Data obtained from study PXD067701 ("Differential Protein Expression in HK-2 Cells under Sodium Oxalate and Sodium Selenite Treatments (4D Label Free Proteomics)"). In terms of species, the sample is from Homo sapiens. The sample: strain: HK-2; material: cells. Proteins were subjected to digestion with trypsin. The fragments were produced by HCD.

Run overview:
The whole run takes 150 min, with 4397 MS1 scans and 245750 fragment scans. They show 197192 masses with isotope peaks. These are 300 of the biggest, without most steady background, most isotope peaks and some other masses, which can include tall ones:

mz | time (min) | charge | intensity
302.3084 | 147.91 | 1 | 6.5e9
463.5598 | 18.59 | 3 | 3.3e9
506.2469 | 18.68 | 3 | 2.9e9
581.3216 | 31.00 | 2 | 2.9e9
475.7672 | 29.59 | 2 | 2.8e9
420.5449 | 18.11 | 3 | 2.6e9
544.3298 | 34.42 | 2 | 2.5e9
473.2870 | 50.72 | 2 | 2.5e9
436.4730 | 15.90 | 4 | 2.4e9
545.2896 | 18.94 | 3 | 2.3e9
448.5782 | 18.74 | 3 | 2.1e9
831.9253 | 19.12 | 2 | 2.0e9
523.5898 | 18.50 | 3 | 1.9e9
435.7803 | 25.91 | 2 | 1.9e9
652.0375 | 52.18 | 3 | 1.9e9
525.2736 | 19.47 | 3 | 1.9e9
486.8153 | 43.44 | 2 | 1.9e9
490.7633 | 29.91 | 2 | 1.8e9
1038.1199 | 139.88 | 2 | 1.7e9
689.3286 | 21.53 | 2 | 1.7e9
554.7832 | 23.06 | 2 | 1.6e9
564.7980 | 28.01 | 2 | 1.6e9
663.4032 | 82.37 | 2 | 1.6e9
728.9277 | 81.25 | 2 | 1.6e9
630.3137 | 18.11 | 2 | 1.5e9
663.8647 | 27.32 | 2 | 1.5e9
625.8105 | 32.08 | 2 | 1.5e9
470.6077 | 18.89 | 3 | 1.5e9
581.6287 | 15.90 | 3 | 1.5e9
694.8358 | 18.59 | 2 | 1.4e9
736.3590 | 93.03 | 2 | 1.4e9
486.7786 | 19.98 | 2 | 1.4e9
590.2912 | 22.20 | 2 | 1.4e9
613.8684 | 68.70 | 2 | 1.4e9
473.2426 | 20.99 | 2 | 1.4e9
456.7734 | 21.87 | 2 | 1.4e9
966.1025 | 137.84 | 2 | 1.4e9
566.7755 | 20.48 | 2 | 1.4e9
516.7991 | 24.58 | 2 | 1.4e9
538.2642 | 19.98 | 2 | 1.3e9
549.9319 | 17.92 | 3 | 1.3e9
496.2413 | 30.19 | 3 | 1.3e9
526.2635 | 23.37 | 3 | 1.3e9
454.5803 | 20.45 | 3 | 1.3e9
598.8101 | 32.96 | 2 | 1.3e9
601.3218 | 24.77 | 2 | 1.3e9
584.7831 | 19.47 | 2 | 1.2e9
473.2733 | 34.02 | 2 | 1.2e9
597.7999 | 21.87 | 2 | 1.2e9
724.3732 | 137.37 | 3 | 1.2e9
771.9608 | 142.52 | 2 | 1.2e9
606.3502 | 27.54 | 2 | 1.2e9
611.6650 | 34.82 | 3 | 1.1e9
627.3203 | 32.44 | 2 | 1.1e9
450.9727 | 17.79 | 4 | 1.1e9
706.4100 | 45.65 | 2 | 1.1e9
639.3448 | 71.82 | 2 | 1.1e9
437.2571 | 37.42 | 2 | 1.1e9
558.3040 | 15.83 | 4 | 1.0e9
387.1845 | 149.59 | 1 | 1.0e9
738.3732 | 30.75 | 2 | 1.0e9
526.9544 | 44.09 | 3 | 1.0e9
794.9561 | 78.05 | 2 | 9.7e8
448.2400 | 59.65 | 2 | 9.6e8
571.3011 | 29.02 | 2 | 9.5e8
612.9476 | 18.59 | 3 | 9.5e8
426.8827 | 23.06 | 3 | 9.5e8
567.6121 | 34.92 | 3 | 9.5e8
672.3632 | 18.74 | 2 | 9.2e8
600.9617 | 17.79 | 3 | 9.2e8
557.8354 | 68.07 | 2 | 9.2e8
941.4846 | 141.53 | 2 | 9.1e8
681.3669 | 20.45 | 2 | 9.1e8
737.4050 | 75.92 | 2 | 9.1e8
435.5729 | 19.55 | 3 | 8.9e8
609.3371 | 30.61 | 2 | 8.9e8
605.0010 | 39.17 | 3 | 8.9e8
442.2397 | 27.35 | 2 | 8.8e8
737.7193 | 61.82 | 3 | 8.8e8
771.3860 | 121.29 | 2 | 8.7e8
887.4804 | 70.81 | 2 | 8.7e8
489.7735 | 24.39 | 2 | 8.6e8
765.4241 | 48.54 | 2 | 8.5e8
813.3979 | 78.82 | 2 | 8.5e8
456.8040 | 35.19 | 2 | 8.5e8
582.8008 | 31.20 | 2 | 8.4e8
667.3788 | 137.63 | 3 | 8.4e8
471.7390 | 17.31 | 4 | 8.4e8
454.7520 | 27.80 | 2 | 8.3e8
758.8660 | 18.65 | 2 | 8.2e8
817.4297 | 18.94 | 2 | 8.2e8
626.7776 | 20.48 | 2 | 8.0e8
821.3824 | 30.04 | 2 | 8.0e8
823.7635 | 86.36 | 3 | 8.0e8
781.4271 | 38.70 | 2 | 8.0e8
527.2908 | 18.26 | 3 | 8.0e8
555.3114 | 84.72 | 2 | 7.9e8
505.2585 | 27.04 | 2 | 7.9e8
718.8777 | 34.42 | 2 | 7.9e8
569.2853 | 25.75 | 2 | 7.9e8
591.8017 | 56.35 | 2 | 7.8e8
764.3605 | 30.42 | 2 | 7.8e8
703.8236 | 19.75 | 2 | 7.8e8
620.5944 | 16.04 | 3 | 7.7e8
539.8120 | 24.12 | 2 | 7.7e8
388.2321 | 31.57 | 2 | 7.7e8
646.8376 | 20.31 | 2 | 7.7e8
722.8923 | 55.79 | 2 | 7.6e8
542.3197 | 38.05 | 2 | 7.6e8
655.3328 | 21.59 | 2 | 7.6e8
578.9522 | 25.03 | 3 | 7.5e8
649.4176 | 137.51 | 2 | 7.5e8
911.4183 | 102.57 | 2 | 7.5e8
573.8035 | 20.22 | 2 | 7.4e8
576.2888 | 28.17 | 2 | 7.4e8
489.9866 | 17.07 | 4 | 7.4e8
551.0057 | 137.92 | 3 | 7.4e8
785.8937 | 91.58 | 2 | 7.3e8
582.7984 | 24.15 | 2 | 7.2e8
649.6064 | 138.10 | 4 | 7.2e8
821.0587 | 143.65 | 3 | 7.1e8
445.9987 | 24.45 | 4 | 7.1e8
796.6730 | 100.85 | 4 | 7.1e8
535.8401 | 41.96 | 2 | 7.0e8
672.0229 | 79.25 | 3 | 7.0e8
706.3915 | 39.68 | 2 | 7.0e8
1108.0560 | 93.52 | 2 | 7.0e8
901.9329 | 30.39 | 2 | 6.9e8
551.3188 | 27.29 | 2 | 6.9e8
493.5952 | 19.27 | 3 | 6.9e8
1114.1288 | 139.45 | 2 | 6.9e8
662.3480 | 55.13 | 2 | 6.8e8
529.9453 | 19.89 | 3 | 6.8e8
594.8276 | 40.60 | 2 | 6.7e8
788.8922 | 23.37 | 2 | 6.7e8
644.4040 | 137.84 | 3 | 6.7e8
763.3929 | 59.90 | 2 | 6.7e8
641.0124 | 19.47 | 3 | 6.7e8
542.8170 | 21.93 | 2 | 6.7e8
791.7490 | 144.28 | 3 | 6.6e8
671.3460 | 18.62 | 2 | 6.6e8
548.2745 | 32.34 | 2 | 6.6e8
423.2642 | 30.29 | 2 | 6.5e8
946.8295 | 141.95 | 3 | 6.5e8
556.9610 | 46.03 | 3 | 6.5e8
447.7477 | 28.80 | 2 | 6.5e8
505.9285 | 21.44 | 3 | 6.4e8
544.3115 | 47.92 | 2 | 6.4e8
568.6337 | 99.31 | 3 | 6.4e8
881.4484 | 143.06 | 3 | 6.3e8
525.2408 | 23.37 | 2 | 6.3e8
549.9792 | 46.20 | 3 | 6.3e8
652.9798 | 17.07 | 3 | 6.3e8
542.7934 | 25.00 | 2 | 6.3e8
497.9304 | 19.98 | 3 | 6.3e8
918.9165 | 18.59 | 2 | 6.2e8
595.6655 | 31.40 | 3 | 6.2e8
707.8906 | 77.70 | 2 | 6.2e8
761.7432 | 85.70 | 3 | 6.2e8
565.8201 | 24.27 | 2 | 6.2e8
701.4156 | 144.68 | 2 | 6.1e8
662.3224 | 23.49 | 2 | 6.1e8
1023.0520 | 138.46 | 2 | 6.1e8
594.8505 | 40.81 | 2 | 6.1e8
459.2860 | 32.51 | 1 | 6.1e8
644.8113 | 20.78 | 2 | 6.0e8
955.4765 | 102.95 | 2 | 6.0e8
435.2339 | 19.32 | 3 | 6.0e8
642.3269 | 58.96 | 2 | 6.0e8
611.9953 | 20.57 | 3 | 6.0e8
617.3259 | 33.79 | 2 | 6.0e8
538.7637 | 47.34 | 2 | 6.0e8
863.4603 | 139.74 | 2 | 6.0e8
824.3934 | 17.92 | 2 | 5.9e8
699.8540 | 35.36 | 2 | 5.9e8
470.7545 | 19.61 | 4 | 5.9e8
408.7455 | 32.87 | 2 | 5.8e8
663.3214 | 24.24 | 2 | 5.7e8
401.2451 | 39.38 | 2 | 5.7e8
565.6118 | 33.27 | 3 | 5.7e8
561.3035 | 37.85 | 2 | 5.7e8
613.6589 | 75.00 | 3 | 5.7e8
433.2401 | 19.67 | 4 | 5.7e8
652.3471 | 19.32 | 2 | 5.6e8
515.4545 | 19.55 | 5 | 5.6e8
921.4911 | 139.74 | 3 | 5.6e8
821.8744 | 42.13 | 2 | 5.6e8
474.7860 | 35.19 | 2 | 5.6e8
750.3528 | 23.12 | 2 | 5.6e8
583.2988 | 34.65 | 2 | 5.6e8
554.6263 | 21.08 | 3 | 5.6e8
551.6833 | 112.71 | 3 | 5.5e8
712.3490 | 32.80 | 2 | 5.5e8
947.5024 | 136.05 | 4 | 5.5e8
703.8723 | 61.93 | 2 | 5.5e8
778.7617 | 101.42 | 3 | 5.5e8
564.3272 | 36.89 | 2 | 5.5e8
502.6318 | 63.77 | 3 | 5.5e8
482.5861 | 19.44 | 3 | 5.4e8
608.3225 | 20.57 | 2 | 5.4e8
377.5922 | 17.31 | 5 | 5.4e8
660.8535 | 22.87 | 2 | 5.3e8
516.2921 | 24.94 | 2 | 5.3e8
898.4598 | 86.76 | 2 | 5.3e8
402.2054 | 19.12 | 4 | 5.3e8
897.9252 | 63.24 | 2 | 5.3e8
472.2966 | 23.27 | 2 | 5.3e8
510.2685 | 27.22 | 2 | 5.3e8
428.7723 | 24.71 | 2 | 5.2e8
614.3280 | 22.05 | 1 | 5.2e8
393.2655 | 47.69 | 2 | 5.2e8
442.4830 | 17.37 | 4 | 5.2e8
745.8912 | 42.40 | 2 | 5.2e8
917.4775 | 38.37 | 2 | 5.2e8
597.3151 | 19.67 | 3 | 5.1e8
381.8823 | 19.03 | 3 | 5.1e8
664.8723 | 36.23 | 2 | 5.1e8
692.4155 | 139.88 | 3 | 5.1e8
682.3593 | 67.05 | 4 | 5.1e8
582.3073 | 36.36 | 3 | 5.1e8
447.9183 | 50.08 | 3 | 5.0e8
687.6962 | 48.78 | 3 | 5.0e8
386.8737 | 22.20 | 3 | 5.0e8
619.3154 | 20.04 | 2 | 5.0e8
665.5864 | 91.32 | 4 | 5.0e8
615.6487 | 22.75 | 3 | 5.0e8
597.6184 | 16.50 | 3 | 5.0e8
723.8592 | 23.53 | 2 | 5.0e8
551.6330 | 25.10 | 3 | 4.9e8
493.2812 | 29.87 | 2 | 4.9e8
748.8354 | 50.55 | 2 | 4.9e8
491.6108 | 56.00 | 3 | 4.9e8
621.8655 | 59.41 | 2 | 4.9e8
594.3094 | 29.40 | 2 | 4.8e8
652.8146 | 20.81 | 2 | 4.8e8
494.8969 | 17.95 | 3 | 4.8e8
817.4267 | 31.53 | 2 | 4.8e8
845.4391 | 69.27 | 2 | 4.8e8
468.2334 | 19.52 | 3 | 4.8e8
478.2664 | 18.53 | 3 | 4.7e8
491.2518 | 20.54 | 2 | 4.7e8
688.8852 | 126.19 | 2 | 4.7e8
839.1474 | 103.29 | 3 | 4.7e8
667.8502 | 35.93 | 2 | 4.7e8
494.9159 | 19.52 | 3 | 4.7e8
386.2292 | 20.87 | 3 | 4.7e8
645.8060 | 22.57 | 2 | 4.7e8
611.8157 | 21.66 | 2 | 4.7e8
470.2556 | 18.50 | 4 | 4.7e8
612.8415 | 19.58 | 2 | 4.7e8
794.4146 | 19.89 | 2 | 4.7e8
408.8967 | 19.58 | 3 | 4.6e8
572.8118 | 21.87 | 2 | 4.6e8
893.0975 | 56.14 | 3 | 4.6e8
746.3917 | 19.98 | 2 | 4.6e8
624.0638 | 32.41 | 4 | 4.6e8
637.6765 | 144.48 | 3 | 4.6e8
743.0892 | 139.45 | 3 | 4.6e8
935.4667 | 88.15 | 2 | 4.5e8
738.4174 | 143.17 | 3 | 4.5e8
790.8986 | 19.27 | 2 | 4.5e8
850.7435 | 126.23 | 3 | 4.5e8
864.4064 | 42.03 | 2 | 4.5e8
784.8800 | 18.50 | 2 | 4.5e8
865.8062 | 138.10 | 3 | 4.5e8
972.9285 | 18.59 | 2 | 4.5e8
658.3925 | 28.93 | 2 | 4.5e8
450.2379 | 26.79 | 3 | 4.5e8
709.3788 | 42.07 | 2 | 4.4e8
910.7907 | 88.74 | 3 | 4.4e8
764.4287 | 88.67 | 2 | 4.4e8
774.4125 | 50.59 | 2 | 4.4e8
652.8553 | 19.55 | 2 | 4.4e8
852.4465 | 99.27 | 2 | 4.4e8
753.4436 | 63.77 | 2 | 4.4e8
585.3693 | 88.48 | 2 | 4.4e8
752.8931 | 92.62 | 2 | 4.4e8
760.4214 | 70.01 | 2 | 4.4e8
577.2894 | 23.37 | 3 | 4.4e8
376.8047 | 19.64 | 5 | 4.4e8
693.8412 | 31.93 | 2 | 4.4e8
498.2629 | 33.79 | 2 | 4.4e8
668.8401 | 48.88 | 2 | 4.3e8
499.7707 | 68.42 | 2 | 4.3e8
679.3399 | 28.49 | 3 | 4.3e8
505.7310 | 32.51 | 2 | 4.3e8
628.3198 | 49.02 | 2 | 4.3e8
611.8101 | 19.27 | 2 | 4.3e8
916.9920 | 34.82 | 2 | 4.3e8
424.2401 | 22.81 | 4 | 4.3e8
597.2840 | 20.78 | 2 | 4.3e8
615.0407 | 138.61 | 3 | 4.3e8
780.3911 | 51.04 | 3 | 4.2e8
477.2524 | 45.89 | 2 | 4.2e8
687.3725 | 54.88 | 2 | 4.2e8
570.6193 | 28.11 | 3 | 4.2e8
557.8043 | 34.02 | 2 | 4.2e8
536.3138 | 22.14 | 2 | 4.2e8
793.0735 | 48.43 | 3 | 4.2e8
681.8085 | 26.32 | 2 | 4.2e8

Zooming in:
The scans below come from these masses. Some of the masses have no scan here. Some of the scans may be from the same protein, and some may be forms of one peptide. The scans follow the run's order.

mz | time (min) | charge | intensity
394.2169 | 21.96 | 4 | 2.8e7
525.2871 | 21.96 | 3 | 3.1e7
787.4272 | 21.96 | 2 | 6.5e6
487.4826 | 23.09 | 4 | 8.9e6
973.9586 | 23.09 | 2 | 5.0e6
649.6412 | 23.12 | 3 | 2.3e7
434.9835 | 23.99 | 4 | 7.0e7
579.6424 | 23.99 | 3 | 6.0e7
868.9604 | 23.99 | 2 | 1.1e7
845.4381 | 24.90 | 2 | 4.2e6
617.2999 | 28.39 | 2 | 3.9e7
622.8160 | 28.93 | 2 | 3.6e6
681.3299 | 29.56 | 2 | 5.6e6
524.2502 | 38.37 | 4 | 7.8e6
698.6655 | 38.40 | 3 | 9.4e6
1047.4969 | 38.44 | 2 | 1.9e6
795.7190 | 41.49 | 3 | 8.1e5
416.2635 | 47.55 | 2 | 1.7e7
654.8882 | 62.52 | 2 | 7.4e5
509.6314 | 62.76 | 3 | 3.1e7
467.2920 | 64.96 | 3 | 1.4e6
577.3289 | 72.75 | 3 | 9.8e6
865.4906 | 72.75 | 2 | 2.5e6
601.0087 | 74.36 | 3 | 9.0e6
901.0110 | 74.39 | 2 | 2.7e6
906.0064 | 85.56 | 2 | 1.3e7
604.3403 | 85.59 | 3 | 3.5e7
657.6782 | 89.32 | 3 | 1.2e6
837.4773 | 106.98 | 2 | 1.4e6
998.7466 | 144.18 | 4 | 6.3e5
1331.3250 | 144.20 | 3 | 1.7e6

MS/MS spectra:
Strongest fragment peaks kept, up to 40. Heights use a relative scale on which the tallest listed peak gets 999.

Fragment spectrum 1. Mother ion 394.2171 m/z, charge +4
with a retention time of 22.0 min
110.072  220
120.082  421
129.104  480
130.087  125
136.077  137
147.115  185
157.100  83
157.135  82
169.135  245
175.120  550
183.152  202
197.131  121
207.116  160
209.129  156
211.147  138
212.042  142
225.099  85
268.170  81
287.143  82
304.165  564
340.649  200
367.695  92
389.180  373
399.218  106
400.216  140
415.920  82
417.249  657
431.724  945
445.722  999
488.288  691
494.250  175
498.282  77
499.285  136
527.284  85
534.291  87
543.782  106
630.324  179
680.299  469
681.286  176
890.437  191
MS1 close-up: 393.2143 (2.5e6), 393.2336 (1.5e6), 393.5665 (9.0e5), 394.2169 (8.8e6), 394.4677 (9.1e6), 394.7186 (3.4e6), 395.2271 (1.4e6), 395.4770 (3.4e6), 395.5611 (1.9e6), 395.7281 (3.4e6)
Top candidate: GAHNYHPLPVALER (prob. 0.99)
Annotated peaks: imm. H = 110.072; imm. Y = 136.077; internal-PV-CO = 169.135; y1 = 175.120; internal-PL-CO = 183.152; internal-PV = 197.131; y3²⁺ = 209.129; internal-PL = 211.147; internal-PVA = 268.170; y2 = 304.165; b6²⁺ = 340.649; b7²⁺ = 389.180; y3 = 417.249; b8²⁺ = 445.722; y4 = 488.288; b9²⁺ = 494.250; b10²⁺ = 543.782; b6 = 680.299; b8 = 890.437

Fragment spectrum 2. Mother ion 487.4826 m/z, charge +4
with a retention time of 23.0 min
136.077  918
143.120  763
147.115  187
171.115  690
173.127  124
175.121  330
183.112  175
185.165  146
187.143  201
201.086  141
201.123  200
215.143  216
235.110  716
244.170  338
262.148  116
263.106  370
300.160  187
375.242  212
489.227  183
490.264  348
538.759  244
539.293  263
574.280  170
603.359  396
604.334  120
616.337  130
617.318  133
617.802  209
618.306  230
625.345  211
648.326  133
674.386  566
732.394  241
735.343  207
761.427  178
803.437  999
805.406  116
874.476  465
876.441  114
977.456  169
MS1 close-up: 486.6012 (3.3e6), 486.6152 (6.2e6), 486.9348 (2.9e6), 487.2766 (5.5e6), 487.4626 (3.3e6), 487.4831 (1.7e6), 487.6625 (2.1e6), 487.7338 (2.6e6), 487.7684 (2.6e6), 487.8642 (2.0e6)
Top candidate: DFLSSYSAVNQGHC(+57.02)HPK (prob. 0.99)
Annotated peaks: imm. Y = 136.077; y1 = 147.115; a2 = 235.110; y2 = 244.170; b2 = 263.106; y8²⁺ = 489.227; y9²⁺ = 538.759; y10²⁺ = 574.280; y11²⁺ = 617.802; y11²⁺ iso1 = 618.306; y6 = 735.343; y8 = 977.456

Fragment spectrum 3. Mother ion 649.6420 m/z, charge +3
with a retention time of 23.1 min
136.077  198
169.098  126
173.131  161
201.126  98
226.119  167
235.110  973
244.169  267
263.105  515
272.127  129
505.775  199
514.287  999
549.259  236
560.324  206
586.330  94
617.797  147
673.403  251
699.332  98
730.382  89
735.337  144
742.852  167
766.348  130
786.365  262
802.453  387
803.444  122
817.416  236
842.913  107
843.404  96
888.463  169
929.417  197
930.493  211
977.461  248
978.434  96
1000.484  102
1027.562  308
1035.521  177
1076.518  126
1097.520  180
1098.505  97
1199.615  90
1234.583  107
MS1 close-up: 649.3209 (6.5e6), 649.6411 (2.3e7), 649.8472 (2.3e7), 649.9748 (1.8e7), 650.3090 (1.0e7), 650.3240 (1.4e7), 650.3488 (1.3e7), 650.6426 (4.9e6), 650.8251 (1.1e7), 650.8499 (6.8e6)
The same neutral mass as scan 2, in a different charge state and at about the same time. Shared peaks include scan 2's b2, y2, y6, y8 and y11²⁺.
Top candidate: DFLSSYSAVNQGHC(+57.02)HPK (prob. 0.99)
Annotated peaks: imm. Y = 136.077; a2 = 235.110; y2 = 244.169; b2 = 263.105; y11²⁺ = 617.797; y12²⁺ = 699.332; y6 = 735.337; y13²⁺ = 742.852; y14²⁺ = 786.365; y15²⁺ = 842.913; y8 = 977.461; y9 = 1076.518; y11 = 1234.583

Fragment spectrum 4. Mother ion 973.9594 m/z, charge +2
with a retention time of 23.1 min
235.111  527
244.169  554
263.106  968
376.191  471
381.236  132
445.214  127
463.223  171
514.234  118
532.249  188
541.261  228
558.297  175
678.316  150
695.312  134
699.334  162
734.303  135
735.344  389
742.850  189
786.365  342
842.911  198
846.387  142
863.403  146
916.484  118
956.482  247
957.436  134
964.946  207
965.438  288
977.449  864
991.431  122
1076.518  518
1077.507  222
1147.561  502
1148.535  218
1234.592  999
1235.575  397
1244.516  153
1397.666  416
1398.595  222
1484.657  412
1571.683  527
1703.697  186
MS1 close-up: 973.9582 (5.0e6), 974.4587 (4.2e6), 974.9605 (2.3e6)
Same neutral mass as scan 3, in a different charge state and at about the same time. Shared peaks include scan 3's y6, y8, y9, y11, y12²⁺, y13²⁺, y14²⁺ and y15²⁺.
Top candidate: DFLSSYSAVNQGHC(+57.02)HPK (prob. 0.99)
Annotated peaks: a2 = 235.111; y2 = 244.169; b2 = 263.106; b3 = 376.191; y3 = 381.236; b4-H2O = 445.214; b4 = 463.223; b5-H2O = 532.249; y4 = 541.261; y5 = 678.316; b6-H2O = 695.312; y12²⁺ = 699.334; y6 = 735.344; y13²⁺ = 742.850; y14²⁺ = 786.365; y15²⁺ = 842.911; y7-NH3 = 846.387; y7 = 863.403; prec-H2O²⁺ = 964.946; prec-NH3²⁺ = 965.438; y8 = 977.449; y9 = 1076.518; y10 = 1147.561; y11 = 1234.592; y12 = 1397.666

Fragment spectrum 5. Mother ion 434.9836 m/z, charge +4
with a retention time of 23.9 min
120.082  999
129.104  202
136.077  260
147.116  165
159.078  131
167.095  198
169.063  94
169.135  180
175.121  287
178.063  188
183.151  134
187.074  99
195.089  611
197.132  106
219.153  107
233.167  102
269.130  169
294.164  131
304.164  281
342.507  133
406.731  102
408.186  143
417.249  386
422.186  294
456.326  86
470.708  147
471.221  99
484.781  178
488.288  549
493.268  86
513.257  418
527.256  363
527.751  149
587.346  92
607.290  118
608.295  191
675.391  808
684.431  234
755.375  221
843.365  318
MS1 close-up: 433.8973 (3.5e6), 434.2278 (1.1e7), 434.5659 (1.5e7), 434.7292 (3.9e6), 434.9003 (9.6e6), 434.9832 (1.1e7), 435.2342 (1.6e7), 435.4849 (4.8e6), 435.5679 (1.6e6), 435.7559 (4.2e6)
Relative to scan 1, the neutral mass is about 163.07 Da heavier. Recurring here: that scan's y1, y2, y3 and y4. Moved by the same mass, divided by the ion's charge: that scan's b6 to 843.365 (b7 here), b6²⁺ to 422.186 (b7²⁺ here), b7²⁺ to 470.708 (b8²⁺ here), b8²⁺ to 527.256 (b9²⁺ here).
Top candidate: YGAHNYHPLPVALER (prob. 0.99)
Annotated peaks: imm. Y = 136.077; y1 = 175.121; y2 = 304.164; y3 = 417.249; b7²⁺ = 422.186; b8²⁺ = 470.708; y4 = 488.288; b9²⁺ = 527.256; y5 = 587.346; b7 = 843.365

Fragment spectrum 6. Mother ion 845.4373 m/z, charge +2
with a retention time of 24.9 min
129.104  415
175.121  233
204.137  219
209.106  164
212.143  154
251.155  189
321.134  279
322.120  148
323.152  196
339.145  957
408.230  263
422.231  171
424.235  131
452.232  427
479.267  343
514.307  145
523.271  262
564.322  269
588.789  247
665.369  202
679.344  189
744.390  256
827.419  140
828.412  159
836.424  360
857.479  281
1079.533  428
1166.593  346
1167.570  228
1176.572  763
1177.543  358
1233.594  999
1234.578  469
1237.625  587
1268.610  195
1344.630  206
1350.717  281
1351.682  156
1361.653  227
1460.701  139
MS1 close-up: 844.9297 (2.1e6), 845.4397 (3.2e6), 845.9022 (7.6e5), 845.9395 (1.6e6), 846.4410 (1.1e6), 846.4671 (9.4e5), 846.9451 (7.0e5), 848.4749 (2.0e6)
Top candidate: KTVQGPPTSDDIFER (prob. 0.99)
Annotated peaks: y1 = 175.121; b2-H2O = 212.143; b5 = 514.307; y4 = 564.322; y10²⁺ = 588.789; y5 = 679.344; y10 = 1176.572; y11 = 1233.594; y12-NH3 = 1344.630; y12 = 1361.653

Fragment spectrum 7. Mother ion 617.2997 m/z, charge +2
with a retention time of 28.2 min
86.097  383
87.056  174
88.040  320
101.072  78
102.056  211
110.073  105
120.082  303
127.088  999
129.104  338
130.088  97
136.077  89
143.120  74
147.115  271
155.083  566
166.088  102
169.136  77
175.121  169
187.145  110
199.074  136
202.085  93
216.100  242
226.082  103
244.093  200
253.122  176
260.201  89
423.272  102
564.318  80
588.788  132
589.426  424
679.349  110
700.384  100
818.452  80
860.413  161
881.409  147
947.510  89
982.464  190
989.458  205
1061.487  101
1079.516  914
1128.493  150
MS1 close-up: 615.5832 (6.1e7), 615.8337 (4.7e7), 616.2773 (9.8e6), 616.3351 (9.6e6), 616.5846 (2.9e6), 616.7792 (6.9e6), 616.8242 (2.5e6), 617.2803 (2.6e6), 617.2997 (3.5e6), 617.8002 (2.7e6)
Against scan 6, this peptide measures about 456.28 Da lighter. Recurring here: scan 6's y1, y4, y5 and y10²⁺.
Top candidate: GPPTSDDIFER (prob. 0.99)
Annotated peaks: imm. L/I = 86.097; imm. D = 88.040; imm. E = 102.056; imm. F = 120.082; a2 = 127.088; b2 = 155.083; y1 = 175.121; y4 = 564.318; y10²⁺ = 588.788; y5 = 679.349; y7 = 881.409; y8 = 982.464; y9 = 1079.516

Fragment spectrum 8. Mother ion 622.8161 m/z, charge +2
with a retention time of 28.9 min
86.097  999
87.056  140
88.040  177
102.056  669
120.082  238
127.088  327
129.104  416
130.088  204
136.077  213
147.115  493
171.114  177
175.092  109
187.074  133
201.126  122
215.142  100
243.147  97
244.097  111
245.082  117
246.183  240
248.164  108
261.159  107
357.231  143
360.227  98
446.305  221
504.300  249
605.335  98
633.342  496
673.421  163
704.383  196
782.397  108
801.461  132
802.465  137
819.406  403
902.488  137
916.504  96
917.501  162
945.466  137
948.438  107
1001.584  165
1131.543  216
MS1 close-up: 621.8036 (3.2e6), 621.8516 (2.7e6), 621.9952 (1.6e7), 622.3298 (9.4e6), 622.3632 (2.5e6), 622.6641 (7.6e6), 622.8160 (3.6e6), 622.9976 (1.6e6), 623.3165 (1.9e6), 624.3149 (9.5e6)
Top candidate: LGEYEEYITK (prob. 0.99)
Annotated peaks: imm. L/I = 86.097; imm. E = 102.056; y1-H2O = 129.104; y1-NH3 = 130.088; imm. Y = 136.077; y1 = 147.115; b2 = 171.114; y2 = 248.164; y6 = 782.397; y7 = 945.466; y9 = 1131.543

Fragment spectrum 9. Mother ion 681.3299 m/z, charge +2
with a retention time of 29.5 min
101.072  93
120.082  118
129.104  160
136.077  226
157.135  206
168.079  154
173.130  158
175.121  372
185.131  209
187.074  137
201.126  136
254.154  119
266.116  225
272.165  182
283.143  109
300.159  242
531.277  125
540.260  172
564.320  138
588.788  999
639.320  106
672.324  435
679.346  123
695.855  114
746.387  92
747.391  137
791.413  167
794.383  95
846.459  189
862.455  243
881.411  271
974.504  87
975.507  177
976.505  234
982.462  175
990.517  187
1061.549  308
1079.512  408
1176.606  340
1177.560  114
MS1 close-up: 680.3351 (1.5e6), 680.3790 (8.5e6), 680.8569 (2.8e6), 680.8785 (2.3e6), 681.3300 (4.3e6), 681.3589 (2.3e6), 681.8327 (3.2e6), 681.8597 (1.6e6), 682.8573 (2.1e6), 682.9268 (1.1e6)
Compared with scan 7, this peptide measures about 128.06 Da heavier. The peaks in common include that scan's y1, y4, y5, y7, y8, y9 and y10²⁺. Shifted by that mass: that scan's b2 to 283.143 (b3 here).
Top candidate: QGPPTSDDIFER (prob. 0.99)
Annotated peaks: a1 = 101.072; imm. F = 120.082; b2-H2O = 168.079; y1 = 175.121; b3-NH3 = 266.116; b3 = 283.143; y9²⁺ = 540.260; y4 = 564.320; y10²⁺ = 588.788; prec-H2O²⁺ = 672.324; y5 = 679.346; y6 = 794.383; y7 = 881.411; y8 = 982.462; y9 = 1079.512

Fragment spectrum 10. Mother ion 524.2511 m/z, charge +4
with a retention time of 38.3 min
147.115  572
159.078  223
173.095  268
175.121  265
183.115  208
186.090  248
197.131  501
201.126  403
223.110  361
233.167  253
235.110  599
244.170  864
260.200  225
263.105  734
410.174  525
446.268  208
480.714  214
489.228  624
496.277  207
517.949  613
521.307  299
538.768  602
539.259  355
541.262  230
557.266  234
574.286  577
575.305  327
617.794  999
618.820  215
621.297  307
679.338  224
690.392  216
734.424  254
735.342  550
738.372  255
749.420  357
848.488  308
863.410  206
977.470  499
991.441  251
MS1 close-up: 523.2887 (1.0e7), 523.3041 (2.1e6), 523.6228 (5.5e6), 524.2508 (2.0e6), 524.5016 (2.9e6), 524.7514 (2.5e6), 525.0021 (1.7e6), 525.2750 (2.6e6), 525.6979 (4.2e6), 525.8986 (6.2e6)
Compared with scan 4, the neutral mass is about 147.07 Da heavier. Shared peaks include scan 4's y2, y4, y6 and y7. Moved by the same mass: scan 4's b2 to 410.174 (b3 here).
Top candidate: FDFLSSYSAVNQGHC(+57.02)HPK (prob. 0.99)
Annotated peaks: y1 = 147.115; a2 = 235.110; y2 = 244.170; b2 = 263.105; b3 = 410.174; y8-NH3²⁺ = 480.714; y8²⁺ = 489.228; y9²⁺ = 538.768; y4 = 541.262; y10²⁺ = 574.286; y11²⁺ = 617.794; y6 = 735.342; y7 = 863.410

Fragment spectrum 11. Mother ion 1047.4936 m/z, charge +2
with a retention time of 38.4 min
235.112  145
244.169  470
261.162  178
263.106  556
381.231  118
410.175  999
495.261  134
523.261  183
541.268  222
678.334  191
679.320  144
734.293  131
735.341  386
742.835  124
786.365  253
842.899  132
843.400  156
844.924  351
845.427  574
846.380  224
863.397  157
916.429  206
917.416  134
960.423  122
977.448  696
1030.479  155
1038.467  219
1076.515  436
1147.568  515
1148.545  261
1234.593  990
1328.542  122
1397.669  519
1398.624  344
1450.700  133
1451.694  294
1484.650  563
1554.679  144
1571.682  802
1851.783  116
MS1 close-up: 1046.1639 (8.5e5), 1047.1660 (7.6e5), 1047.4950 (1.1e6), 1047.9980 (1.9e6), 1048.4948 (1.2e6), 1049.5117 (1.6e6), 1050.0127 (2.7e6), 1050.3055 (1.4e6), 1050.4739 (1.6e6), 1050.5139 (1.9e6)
The same neutral mass as scan 10, in a different charge state and at about the same time. Shared peaks include that scan's b2, b3, y2, y4, y6 and y7.
Top candidate: FDFLSSYSAVNQGHC(+57.02)HPK (prob. 0.99)
Annotated peaks: a2 = 235.112; y2 = 244.169; internal-FL = 261.162; b2 = 263.106; y3 = 381.231; b3 = 410.175; a4 = 495.261; b4 = 523.261; y4 = 541.268; y5 = 678.334; b6-H2O = 679.320; y6 = 735.341; y13²⁺ = 742.835; y14²⁺ = 786.365; y15²⁺ = 842.899; y15²⁺ iso1 = 843.400; y7-NH3 = 846.380; y7 = 863.397; y16²⁺ = 916.429; y8-NH3 = 960.423; y8 = 977.448; prec-H2O²⁺ = 1038.467; y9 = 1076.515; y10 = 1147.568; y11 = 1234.593; y12 = 1397.669; b13-H2O = 1398.624; y13 = 1484.650; y14-NH3 = 1554.679; y14 = 1571.682

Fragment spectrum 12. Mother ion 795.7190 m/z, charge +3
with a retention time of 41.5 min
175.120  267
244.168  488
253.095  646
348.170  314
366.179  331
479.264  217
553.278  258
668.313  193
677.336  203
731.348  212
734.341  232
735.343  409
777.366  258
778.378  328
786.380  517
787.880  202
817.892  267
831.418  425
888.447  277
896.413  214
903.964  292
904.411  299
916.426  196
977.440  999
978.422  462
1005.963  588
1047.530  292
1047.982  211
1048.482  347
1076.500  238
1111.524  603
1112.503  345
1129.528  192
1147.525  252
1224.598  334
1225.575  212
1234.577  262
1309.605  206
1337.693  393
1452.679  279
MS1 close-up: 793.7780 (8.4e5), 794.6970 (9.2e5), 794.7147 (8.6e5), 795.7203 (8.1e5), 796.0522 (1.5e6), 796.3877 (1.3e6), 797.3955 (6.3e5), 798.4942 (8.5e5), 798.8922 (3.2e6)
Relative to scan 11, the neutral mass is about 291.16 Da heavier. Recurring here: scan 11's y2, y6, y8, y9, y11 and y16²⁺.
Top candidate: KYFDFLSSYSAVNQGHC(+57.02)HPK (prob. 0.90)
Annotated peaks: y2 = 244.168; y6 = 735.343; y16²⁺ = 916.426; y8 = 977.440; y9 = 1076.500; y10 = 1147.525; y11 = 1234.577; b11 = 1309.605

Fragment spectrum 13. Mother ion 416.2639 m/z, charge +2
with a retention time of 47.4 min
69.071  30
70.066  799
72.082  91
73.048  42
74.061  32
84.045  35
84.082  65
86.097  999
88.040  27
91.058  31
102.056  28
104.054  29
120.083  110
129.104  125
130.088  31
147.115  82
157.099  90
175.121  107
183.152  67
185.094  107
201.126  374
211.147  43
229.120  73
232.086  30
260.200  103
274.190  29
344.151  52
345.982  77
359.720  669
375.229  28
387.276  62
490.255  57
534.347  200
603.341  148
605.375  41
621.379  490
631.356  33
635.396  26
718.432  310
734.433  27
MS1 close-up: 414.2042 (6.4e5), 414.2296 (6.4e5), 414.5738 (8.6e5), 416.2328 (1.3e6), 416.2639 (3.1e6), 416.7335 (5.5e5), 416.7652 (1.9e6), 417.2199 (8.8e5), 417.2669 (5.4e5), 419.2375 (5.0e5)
Top candidate: IPSFIVR (prob. 0.50); else LPSFLVR (prob. 0.50)
Annotated peaks, taking the likeliest candidate: imm. P = 70.066; imm. V = 72.082; imm. L/I = 86.097; imm. F = 120.083; internal-PS-CO = 157.099; y1 = 175.121; a2 = 183.152; internal-PS = 185.094; b2 = 211.147; y2 = 274.190; y6²⁺ = 359.720; y3 = 387.276; y4 = 534.347; y5 = 621.379; y6 = 718.432

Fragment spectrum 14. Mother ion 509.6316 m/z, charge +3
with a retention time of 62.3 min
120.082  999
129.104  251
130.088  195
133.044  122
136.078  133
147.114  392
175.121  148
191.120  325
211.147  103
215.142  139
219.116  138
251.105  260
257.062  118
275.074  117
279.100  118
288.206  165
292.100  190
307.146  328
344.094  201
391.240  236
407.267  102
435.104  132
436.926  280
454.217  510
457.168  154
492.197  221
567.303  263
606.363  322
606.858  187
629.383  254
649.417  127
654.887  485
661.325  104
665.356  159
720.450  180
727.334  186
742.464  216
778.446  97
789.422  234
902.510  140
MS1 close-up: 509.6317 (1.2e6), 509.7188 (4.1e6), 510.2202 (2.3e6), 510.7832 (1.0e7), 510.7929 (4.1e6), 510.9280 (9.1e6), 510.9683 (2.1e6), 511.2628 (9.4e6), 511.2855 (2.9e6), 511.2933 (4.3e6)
Top candidate: FAPPLVIKEDELR (prob. 0.99)
Annotated peaks: imm. F = 120.082; y1 = 175.121; a2 = 191.120; b2 = 219.116; y2 = 288.206; y11³⁺ = 436.926; y10²⁺ = 606.363; y11²⁺ = 654.887; y5 = 661.325; b7-H2O = 720.450; y6 = 789.422; y7 = 902.510

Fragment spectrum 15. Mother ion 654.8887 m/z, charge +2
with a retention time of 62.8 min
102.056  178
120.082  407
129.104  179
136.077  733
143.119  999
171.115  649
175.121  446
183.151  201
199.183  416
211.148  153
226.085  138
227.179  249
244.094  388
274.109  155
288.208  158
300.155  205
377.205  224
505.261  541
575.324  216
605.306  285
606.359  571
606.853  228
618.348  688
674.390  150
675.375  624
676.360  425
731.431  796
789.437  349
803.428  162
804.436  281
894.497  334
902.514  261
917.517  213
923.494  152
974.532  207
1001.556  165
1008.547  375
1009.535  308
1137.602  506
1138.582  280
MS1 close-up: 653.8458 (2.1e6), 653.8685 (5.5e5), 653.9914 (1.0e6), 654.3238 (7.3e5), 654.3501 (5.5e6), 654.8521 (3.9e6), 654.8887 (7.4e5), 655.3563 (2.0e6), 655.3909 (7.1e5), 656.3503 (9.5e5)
Relative to scan 14, the neutral mass is about 218.11 Da lighter. Recurring here: that scan's y1, y2 and y10²⁺.
Top candidate: PPLVIKEDELR (prob. 0.55)
Annotated peaks: imm. E = 102.056; y1 = 175.121; y2 = 288.208; y10²⁺ = 606.359; y8 = 1001.556

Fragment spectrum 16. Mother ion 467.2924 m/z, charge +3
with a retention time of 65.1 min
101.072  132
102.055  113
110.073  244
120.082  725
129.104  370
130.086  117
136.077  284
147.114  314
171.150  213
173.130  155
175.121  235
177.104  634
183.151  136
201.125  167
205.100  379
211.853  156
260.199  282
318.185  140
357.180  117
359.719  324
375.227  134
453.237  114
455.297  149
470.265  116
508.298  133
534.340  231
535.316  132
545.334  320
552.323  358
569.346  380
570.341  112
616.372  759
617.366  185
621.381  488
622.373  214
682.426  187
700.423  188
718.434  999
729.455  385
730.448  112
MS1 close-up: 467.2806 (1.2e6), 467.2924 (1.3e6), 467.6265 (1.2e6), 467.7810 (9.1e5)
Top candidate: KQVVNIPSFIVR (prob. 0.99)
Annotated peaks: imm. Q = 101.072; imm. F = 120.082; y1 = 175.121; y6²⁺ = 359.719; b4 = 455.297; y4 = 534.340; b5-NH3 = 552.323; b5 = 569.346; y5 = 621.381; b6 = 682.426; y6-H2O = 700.423; y6 = 718.434

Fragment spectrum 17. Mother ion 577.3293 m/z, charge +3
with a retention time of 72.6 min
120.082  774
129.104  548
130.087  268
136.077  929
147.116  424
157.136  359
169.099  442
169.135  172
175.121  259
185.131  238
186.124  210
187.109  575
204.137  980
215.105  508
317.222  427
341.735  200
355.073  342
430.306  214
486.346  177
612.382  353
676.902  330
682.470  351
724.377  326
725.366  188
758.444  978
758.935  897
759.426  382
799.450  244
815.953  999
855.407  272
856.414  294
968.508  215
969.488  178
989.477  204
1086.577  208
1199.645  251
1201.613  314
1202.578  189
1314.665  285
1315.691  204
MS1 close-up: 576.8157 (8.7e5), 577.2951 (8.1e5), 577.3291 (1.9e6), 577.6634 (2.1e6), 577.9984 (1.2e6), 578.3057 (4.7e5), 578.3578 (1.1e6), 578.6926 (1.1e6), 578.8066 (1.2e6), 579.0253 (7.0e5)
Top candidate: VDYENVRPDIVLLGK (prob. 0.99)
Annotated peaks: y1-H2O = 129.104; y1-NH3 = 130.087; imm. Y = 136.077; y1 = 147.116; y2-H2O = 186.124; a2 = 187.109; y2 = 204.137; b2 = 215.105; y3 = 317.222; y4 = 430.306; y11²⁺ = 612.382; y12²⁺ = 676.902; y13²⁺ = 758.444; y14²⁺ = 815.953

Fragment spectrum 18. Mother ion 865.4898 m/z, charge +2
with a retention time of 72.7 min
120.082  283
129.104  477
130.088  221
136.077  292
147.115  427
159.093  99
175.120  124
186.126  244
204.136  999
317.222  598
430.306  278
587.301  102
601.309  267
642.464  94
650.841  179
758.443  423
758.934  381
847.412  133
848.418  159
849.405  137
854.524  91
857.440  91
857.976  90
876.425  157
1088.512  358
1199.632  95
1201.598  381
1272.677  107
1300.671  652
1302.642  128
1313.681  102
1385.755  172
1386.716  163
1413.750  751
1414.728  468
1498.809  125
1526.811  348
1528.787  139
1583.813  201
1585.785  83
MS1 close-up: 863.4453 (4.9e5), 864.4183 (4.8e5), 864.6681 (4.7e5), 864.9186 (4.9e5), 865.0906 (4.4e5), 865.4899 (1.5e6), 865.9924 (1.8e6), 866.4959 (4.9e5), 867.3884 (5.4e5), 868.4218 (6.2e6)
Same neutral mass as scan 17, at another charge and at about the same time. Shared peaks include that scan's y1, y2, y3, y4 and y13²⁺.
Top candidate: VDYENVRPDIVLLGK (prob. 0.99)
Annotated peaks: y1-H2O = 129.104; y1-NH3 = 130.088; imm. Y = 136.077; y1 = 147.115; y2-H2O = 186.126; y2 = 204.136; y3 = 317.222; y4 = 430.306; b10²⁺ = 601.309; y6 = 642.464; b11²⁺ = 650.841; y13²⁺ = 758.443; y8 = 854.524; b7 = 876.425; b9 = 1088.512; b10 = 1201.598; a11 = 1272.677; b11 = 1300.671; a12 = 1385.755; b12 = 1413.750; b13 = 1526.811

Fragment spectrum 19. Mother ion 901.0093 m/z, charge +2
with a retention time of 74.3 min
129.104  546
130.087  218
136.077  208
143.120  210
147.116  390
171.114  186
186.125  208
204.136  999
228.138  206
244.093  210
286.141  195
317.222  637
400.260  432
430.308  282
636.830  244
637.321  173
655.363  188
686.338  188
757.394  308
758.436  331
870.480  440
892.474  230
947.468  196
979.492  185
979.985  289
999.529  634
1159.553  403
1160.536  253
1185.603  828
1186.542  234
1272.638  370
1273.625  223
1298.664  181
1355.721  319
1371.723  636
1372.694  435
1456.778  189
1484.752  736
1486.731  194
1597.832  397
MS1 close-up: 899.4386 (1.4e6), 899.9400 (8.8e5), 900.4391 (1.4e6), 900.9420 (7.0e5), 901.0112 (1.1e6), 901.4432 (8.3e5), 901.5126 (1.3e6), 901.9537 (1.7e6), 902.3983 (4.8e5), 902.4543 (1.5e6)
Against scan 17, the neutral mass is about 71.04 Da heavier. The peaks in common include scan 17's y1, y2, y3, y4 and y13²⁺. Moved by the same mass: that scan's b2 to 286.141 (b3 here).
Top candidate: AVDYENVRPDIVLLGK (prob. 0.99)
Annotated peaks: y1-H2O = 129.104; y1-NH3 = 130.087; imm. Y = 136.077; a2 = 143.120; y1 = 147.116; b2 = 171.114; y2-H2O = 186.125; y2 = 204.136; internal-EN = 244.093; b3 = 286.141; y3 = 317.222; y4 = 430.308; b11²⁺ = 636.830; y13²⁺ = 758.436; b8 = 947.468; b10 = 1159.553; b11 = 1272.638; b12 = 1371.723

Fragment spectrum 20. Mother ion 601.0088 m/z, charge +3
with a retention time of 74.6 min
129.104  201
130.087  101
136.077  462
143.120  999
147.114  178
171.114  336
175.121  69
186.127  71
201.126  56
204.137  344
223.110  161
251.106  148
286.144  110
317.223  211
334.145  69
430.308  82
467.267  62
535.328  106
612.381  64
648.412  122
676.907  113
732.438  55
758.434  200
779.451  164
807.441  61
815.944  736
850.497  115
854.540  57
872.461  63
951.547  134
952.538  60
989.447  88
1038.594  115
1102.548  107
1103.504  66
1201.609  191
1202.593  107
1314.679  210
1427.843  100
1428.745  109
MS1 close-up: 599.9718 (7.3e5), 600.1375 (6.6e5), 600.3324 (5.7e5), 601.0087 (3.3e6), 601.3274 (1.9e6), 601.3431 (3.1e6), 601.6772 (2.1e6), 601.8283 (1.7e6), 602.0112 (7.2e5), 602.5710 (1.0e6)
The same neutral mass as scan 19, at another charge and at about the same time. The peaks in common include that scan's b2, b3, y1, y2, y3, y4 and y13²⁺.
Top candidate: AVDYENVRPDIVLLGK (prob. 0.99)
Annotated peaks: y1-H2O = 129.104; y1-NH3 = 130.087; imm. Y = 136.077; a2 = 143.120; y1 = 147.114; b2 = 171.114; y2-H2O = 186.127; y2 = 204.137; b3 = 286.144; y3 = 317.223; y4 = 430.308; y11²⁺ = 612.381; y12²⁺ = 676.907; y13²⁺ = 758.434; y14-NH3²⁺ = 807.441; y14²⁺ = 815.944; y8 = 854.540

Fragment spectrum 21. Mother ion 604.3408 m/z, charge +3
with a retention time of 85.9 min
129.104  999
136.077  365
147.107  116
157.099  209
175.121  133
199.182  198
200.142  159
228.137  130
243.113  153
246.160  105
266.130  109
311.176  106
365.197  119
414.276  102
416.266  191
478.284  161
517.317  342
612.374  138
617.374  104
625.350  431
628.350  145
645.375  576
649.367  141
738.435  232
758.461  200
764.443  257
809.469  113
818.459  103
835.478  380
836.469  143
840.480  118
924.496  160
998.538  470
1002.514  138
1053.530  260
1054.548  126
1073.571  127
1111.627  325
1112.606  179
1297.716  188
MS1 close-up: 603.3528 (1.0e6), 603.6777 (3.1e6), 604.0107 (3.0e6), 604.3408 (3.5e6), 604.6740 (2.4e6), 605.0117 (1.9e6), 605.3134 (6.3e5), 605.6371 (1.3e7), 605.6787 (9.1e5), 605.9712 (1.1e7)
Top candidate: HQVLFIADEIQTGLAR (prob. 0.99)
Annotated peaks: y1 = 175.121; internal-QV-CO = 200.142; internal-QV = 228.137; y2 = 246.160; b2 = 266.130; b3 = 365.197; y4 = 416.266; b4 = 478.284; y5 = 517.317; b5 = 625.350; y6-NH3 = 628.350; y6 = 645.375; b6 = 738.435; y7 = 758.461; y14-H2O²⁺ = 764.443; b7 = 809.469; b8 = 924.496; y9 = 1002.514; b9 = 1053.530; y10 = 1073.571

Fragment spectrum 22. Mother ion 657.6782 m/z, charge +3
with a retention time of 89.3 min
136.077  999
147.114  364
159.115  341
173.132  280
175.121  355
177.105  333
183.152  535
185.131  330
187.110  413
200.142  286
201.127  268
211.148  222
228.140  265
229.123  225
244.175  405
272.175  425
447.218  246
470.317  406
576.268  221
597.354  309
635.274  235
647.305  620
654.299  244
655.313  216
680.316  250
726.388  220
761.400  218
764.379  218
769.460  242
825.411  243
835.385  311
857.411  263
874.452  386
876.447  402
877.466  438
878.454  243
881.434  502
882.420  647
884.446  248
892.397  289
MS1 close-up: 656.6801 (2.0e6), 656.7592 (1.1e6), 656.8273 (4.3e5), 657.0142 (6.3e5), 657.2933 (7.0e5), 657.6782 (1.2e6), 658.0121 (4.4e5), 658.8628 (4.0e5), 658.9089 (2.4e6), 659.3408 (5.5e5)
Top candidate: IAALEVLEEENLAENADK (prob. 0.90)
Annotated peaks: y1 = 147.114; b2 = 185.131; y4 = 447.218; y5 = 576.268; b6 = 597.354; y6 = 647.305; y8-NH3 = 857.411

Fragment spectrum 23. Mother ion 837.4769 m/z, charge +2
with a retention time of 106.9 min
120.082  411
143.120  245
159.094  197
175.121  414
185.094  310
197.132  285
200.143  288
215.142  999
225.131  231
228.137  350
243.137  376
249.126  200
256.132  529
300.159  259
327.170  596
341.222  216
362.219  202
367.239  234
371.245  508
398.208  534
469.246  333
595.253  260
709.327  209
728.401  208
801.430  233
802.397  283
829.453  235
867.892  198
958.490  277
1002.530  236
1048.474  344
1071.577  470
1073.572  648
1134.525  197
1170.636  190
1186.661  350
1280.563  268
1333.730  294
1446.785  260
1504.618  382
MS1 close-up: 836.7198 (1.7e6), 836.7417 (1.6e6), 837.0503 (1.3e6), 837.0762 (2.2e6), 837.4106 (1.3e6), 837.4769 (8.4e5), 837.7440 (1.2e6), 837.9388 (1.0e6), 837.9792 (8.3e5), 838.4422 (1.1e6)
Compared with scan 21, the neutral mass is about 137.06 Da lighter. Shared peaks include that scan's y1, y9 and y10. Moved by the same mass: that scan's b3 to 228.137 (b2 here), b4 to 341.222 (b3 here).
Top candidate: QVLFIADEIQTGLAR (prob. 0.90)
Annotated peaks: imm. F = 120.082; y1 = 175.121; a2 = 200.143; b2 = 228.137; internal-IAD = 300.159; b3 = 341.222; y9 = 1002.530; y10 = 1073.572; y11 = 1186.661; y12 = 1333.730

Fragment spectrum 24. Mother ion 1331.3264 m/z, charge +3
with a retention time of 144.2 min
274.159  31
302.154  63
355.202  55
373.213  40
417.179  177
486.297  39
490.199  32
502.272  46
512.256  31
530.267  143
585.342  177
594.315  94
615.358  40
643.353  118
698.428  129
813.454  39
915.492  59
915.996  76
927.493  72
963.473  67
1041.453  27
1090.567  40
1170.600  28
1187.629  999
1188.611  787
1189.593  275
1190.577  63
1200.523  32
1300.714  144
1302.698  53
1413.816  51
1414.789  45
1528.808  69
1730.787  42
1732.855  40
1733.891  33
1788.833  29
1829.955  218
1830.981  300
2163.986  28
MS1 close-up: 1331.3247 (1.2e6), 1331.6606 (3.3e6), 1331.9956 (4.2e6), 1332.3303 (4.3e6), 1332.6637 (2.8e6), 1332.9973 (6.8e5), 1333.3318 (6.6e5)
Top candidate: TLSAISSSTDPTSYDGFGPFMPGFDIIPYNDLPALER (prob. 0.90)
Annotated peaks: internal-FGP = 302.154; b4-H2O = 355.202; b4 = 373.213; internal-PGFD = 417.179; b5 = 486.297; internal-PYND = 490.199; internal-PGFDI = 530.267; y5 = 585.342; y10²⁺ = 594.315; internal-PGFDII = 643.353; y6 = 698.428; y7 = 813.454; y16²⁺ = 915.492; y16²⁺ iso1 = 915.996; y8 = 927.493; b10 = 963.473; y9 = 1090.567; y10-NH3 = 1170.600; y10 = 1187.629; y11 = 1300.714; y13 = 1528.808; b17 = 1730.787; y16 = 1829.955

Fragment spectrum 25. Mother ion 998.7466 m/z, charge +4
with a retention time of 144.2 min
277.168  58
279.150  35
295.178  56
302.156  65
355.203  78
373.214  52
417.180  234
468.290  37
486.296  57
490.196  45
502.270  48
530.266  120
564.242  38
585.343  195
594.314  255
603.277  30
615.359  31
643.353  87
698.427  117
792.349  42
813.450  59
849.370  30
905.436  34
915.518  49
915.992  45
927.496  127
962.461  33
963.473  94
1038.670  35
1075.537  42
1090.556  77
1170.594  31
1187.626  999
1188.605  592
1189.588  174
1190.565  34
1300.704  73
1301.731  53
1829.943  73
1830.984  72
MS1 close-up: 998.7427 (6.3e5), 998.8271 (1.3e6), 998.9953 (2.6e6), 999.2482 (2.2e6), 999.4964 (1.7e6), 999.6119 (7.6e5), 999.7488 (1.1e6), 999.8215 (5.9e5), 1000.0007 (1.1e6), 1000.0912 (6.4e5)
Same neutral mass as scan 24, at another charge and at about the same time. The peaks in common include that scan's y6, y7, y8, y9, y10, y10²⁺, y11 and y16.
Top candidate: TLSAISSSTDPTSYDGFGPFMPGFDIIPYNDLPALER (prob. 0.90)
Annotated peaks: internal-FGP = 302.156; b4-H2O = 355.203; b4 = 373.214; internal-PGFD = 417.180; b5-H2O = 468.290; b5 = 486.296; internal-PYND = 490.196; internal-PGFDI = 530.266; y5 = 585.343; y10²⁺ = 594.314; internal-PGFDII = 643.353; y6 = 698.427; y7 = 813.450; y8 = 927.496; b10 = 963.473; y9 = 1090.556; y10-NH3 = 1170.594; y10 = 1187.626; y11 = 1300.704; y16 = 1829.943

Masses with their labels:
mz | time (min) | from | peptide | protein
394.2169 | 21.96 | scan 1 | GAHNYHPLPVALER | OAT
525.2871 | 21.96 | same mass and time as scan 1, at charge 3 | GAHNYHPLPVALER | OAT
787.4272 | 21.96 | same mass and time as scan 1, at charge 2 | GAHNYHPLPVALER | OAT
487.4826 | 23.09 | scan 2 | DFLSSYSAVNQGHC(+57.02)HPK | OAT
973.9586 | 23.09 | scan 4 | DFLSSYSAVNQGHC(+57.02)HPK | OAT
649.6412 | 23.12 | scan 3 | DFLSSYSAVNQGHC(+57.02)HPK | OAT
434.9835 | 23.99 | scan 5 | YGAHNYHPLPVALER | OAT
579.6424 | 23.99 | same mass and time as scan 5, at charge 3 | YGAHNYHPLPVALER | OAT
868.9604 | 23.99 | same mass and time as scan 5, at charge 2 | YGAHNYHPLPVALER | OAT
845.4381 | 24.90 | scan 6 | KTVQGPPTSDDIFER | OAT
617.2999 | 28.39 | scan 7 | GPPTSDDIFER | OAT
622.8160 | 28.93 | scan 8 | LGEYEEYITK | OAT
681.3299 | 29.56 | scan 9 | QGPPTSDDIFER | OAT
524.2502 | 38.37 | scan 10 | FDFLSSYSAVNQGHC(+57.02)HPK | OAT
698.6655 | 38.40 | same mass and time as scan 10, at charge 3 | FDFLSSYSAVNQGHC(+57.02)HPK | OAT
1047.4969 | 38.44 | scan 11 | FDFLSSYSAVNQGHC(+57.02)HPK | OAT
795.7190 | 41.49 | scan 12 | KYFDFLSSYSAVNQGHC(+57.02)HPK | OAT
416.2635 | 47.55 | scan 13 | IPSFIVR (I or L uncertain) | RPS9 (or a close relative)
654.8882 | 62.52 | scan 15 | PPLVIKEDELR (uncertain) | OAT, if the peptide is right
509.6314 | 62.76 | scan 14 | FAPPLVIKEDELR | OAT
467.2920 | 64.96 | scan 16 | KQVVNIPSFIVR | RPS9
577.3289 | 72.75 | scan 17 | VDYENVRPDIVLLGK | OAT
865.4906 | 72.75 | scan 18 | VDYENVRPDIVLLGK | OAT
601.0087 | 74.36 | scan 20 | AVDYENVRPDIVLLGK | OAT
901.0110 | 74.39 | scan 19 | AVDYENVRPDIVLLGK | OAT
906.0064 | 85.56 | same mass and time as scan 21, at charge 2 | HQVLFIADEIQTGLAR | OAT
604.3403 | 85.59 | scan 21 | HQVLFIADEIQTGLAR | OAT
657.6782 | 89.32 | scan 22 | IAALEVLEEENLAENADK | OAT
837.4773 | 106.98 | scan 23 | QVLFIADEIQTGLAR | OAT
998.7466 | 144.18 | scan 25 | TLSAISSSTDPTSYDGFGPFMPGFDIIPYNDLPALER | OAT
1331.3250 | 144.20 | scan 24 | TLSAISSSTDPTSYDGFGPFMPGFDIIPYNDLPALER | OAT

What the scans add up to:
- Scans 1, 2, 3, 4, 5, 6, 7, 8, 9, 10, 11, 12, 14, 17, 18, 19, 20, 21, 22, 23, 24 and 25: 16 peptides of Ornithine aminotransferase, mitochondrial (OAT, P04181). These scans cover residues 32-46, 50-64, 77-96, 120-129, 181-217, 256-271, 277-292, 334-351 and 414-426 of its 439 residues. Scan 15 may belong here too.
- Scans 13 and 16: 2 peptides of Small ribosomal subunit protein uS4 (RPS9, P46781). These scans cover residues 139-150 of its 194 residues. 1 of the peptides could also come from a close relative.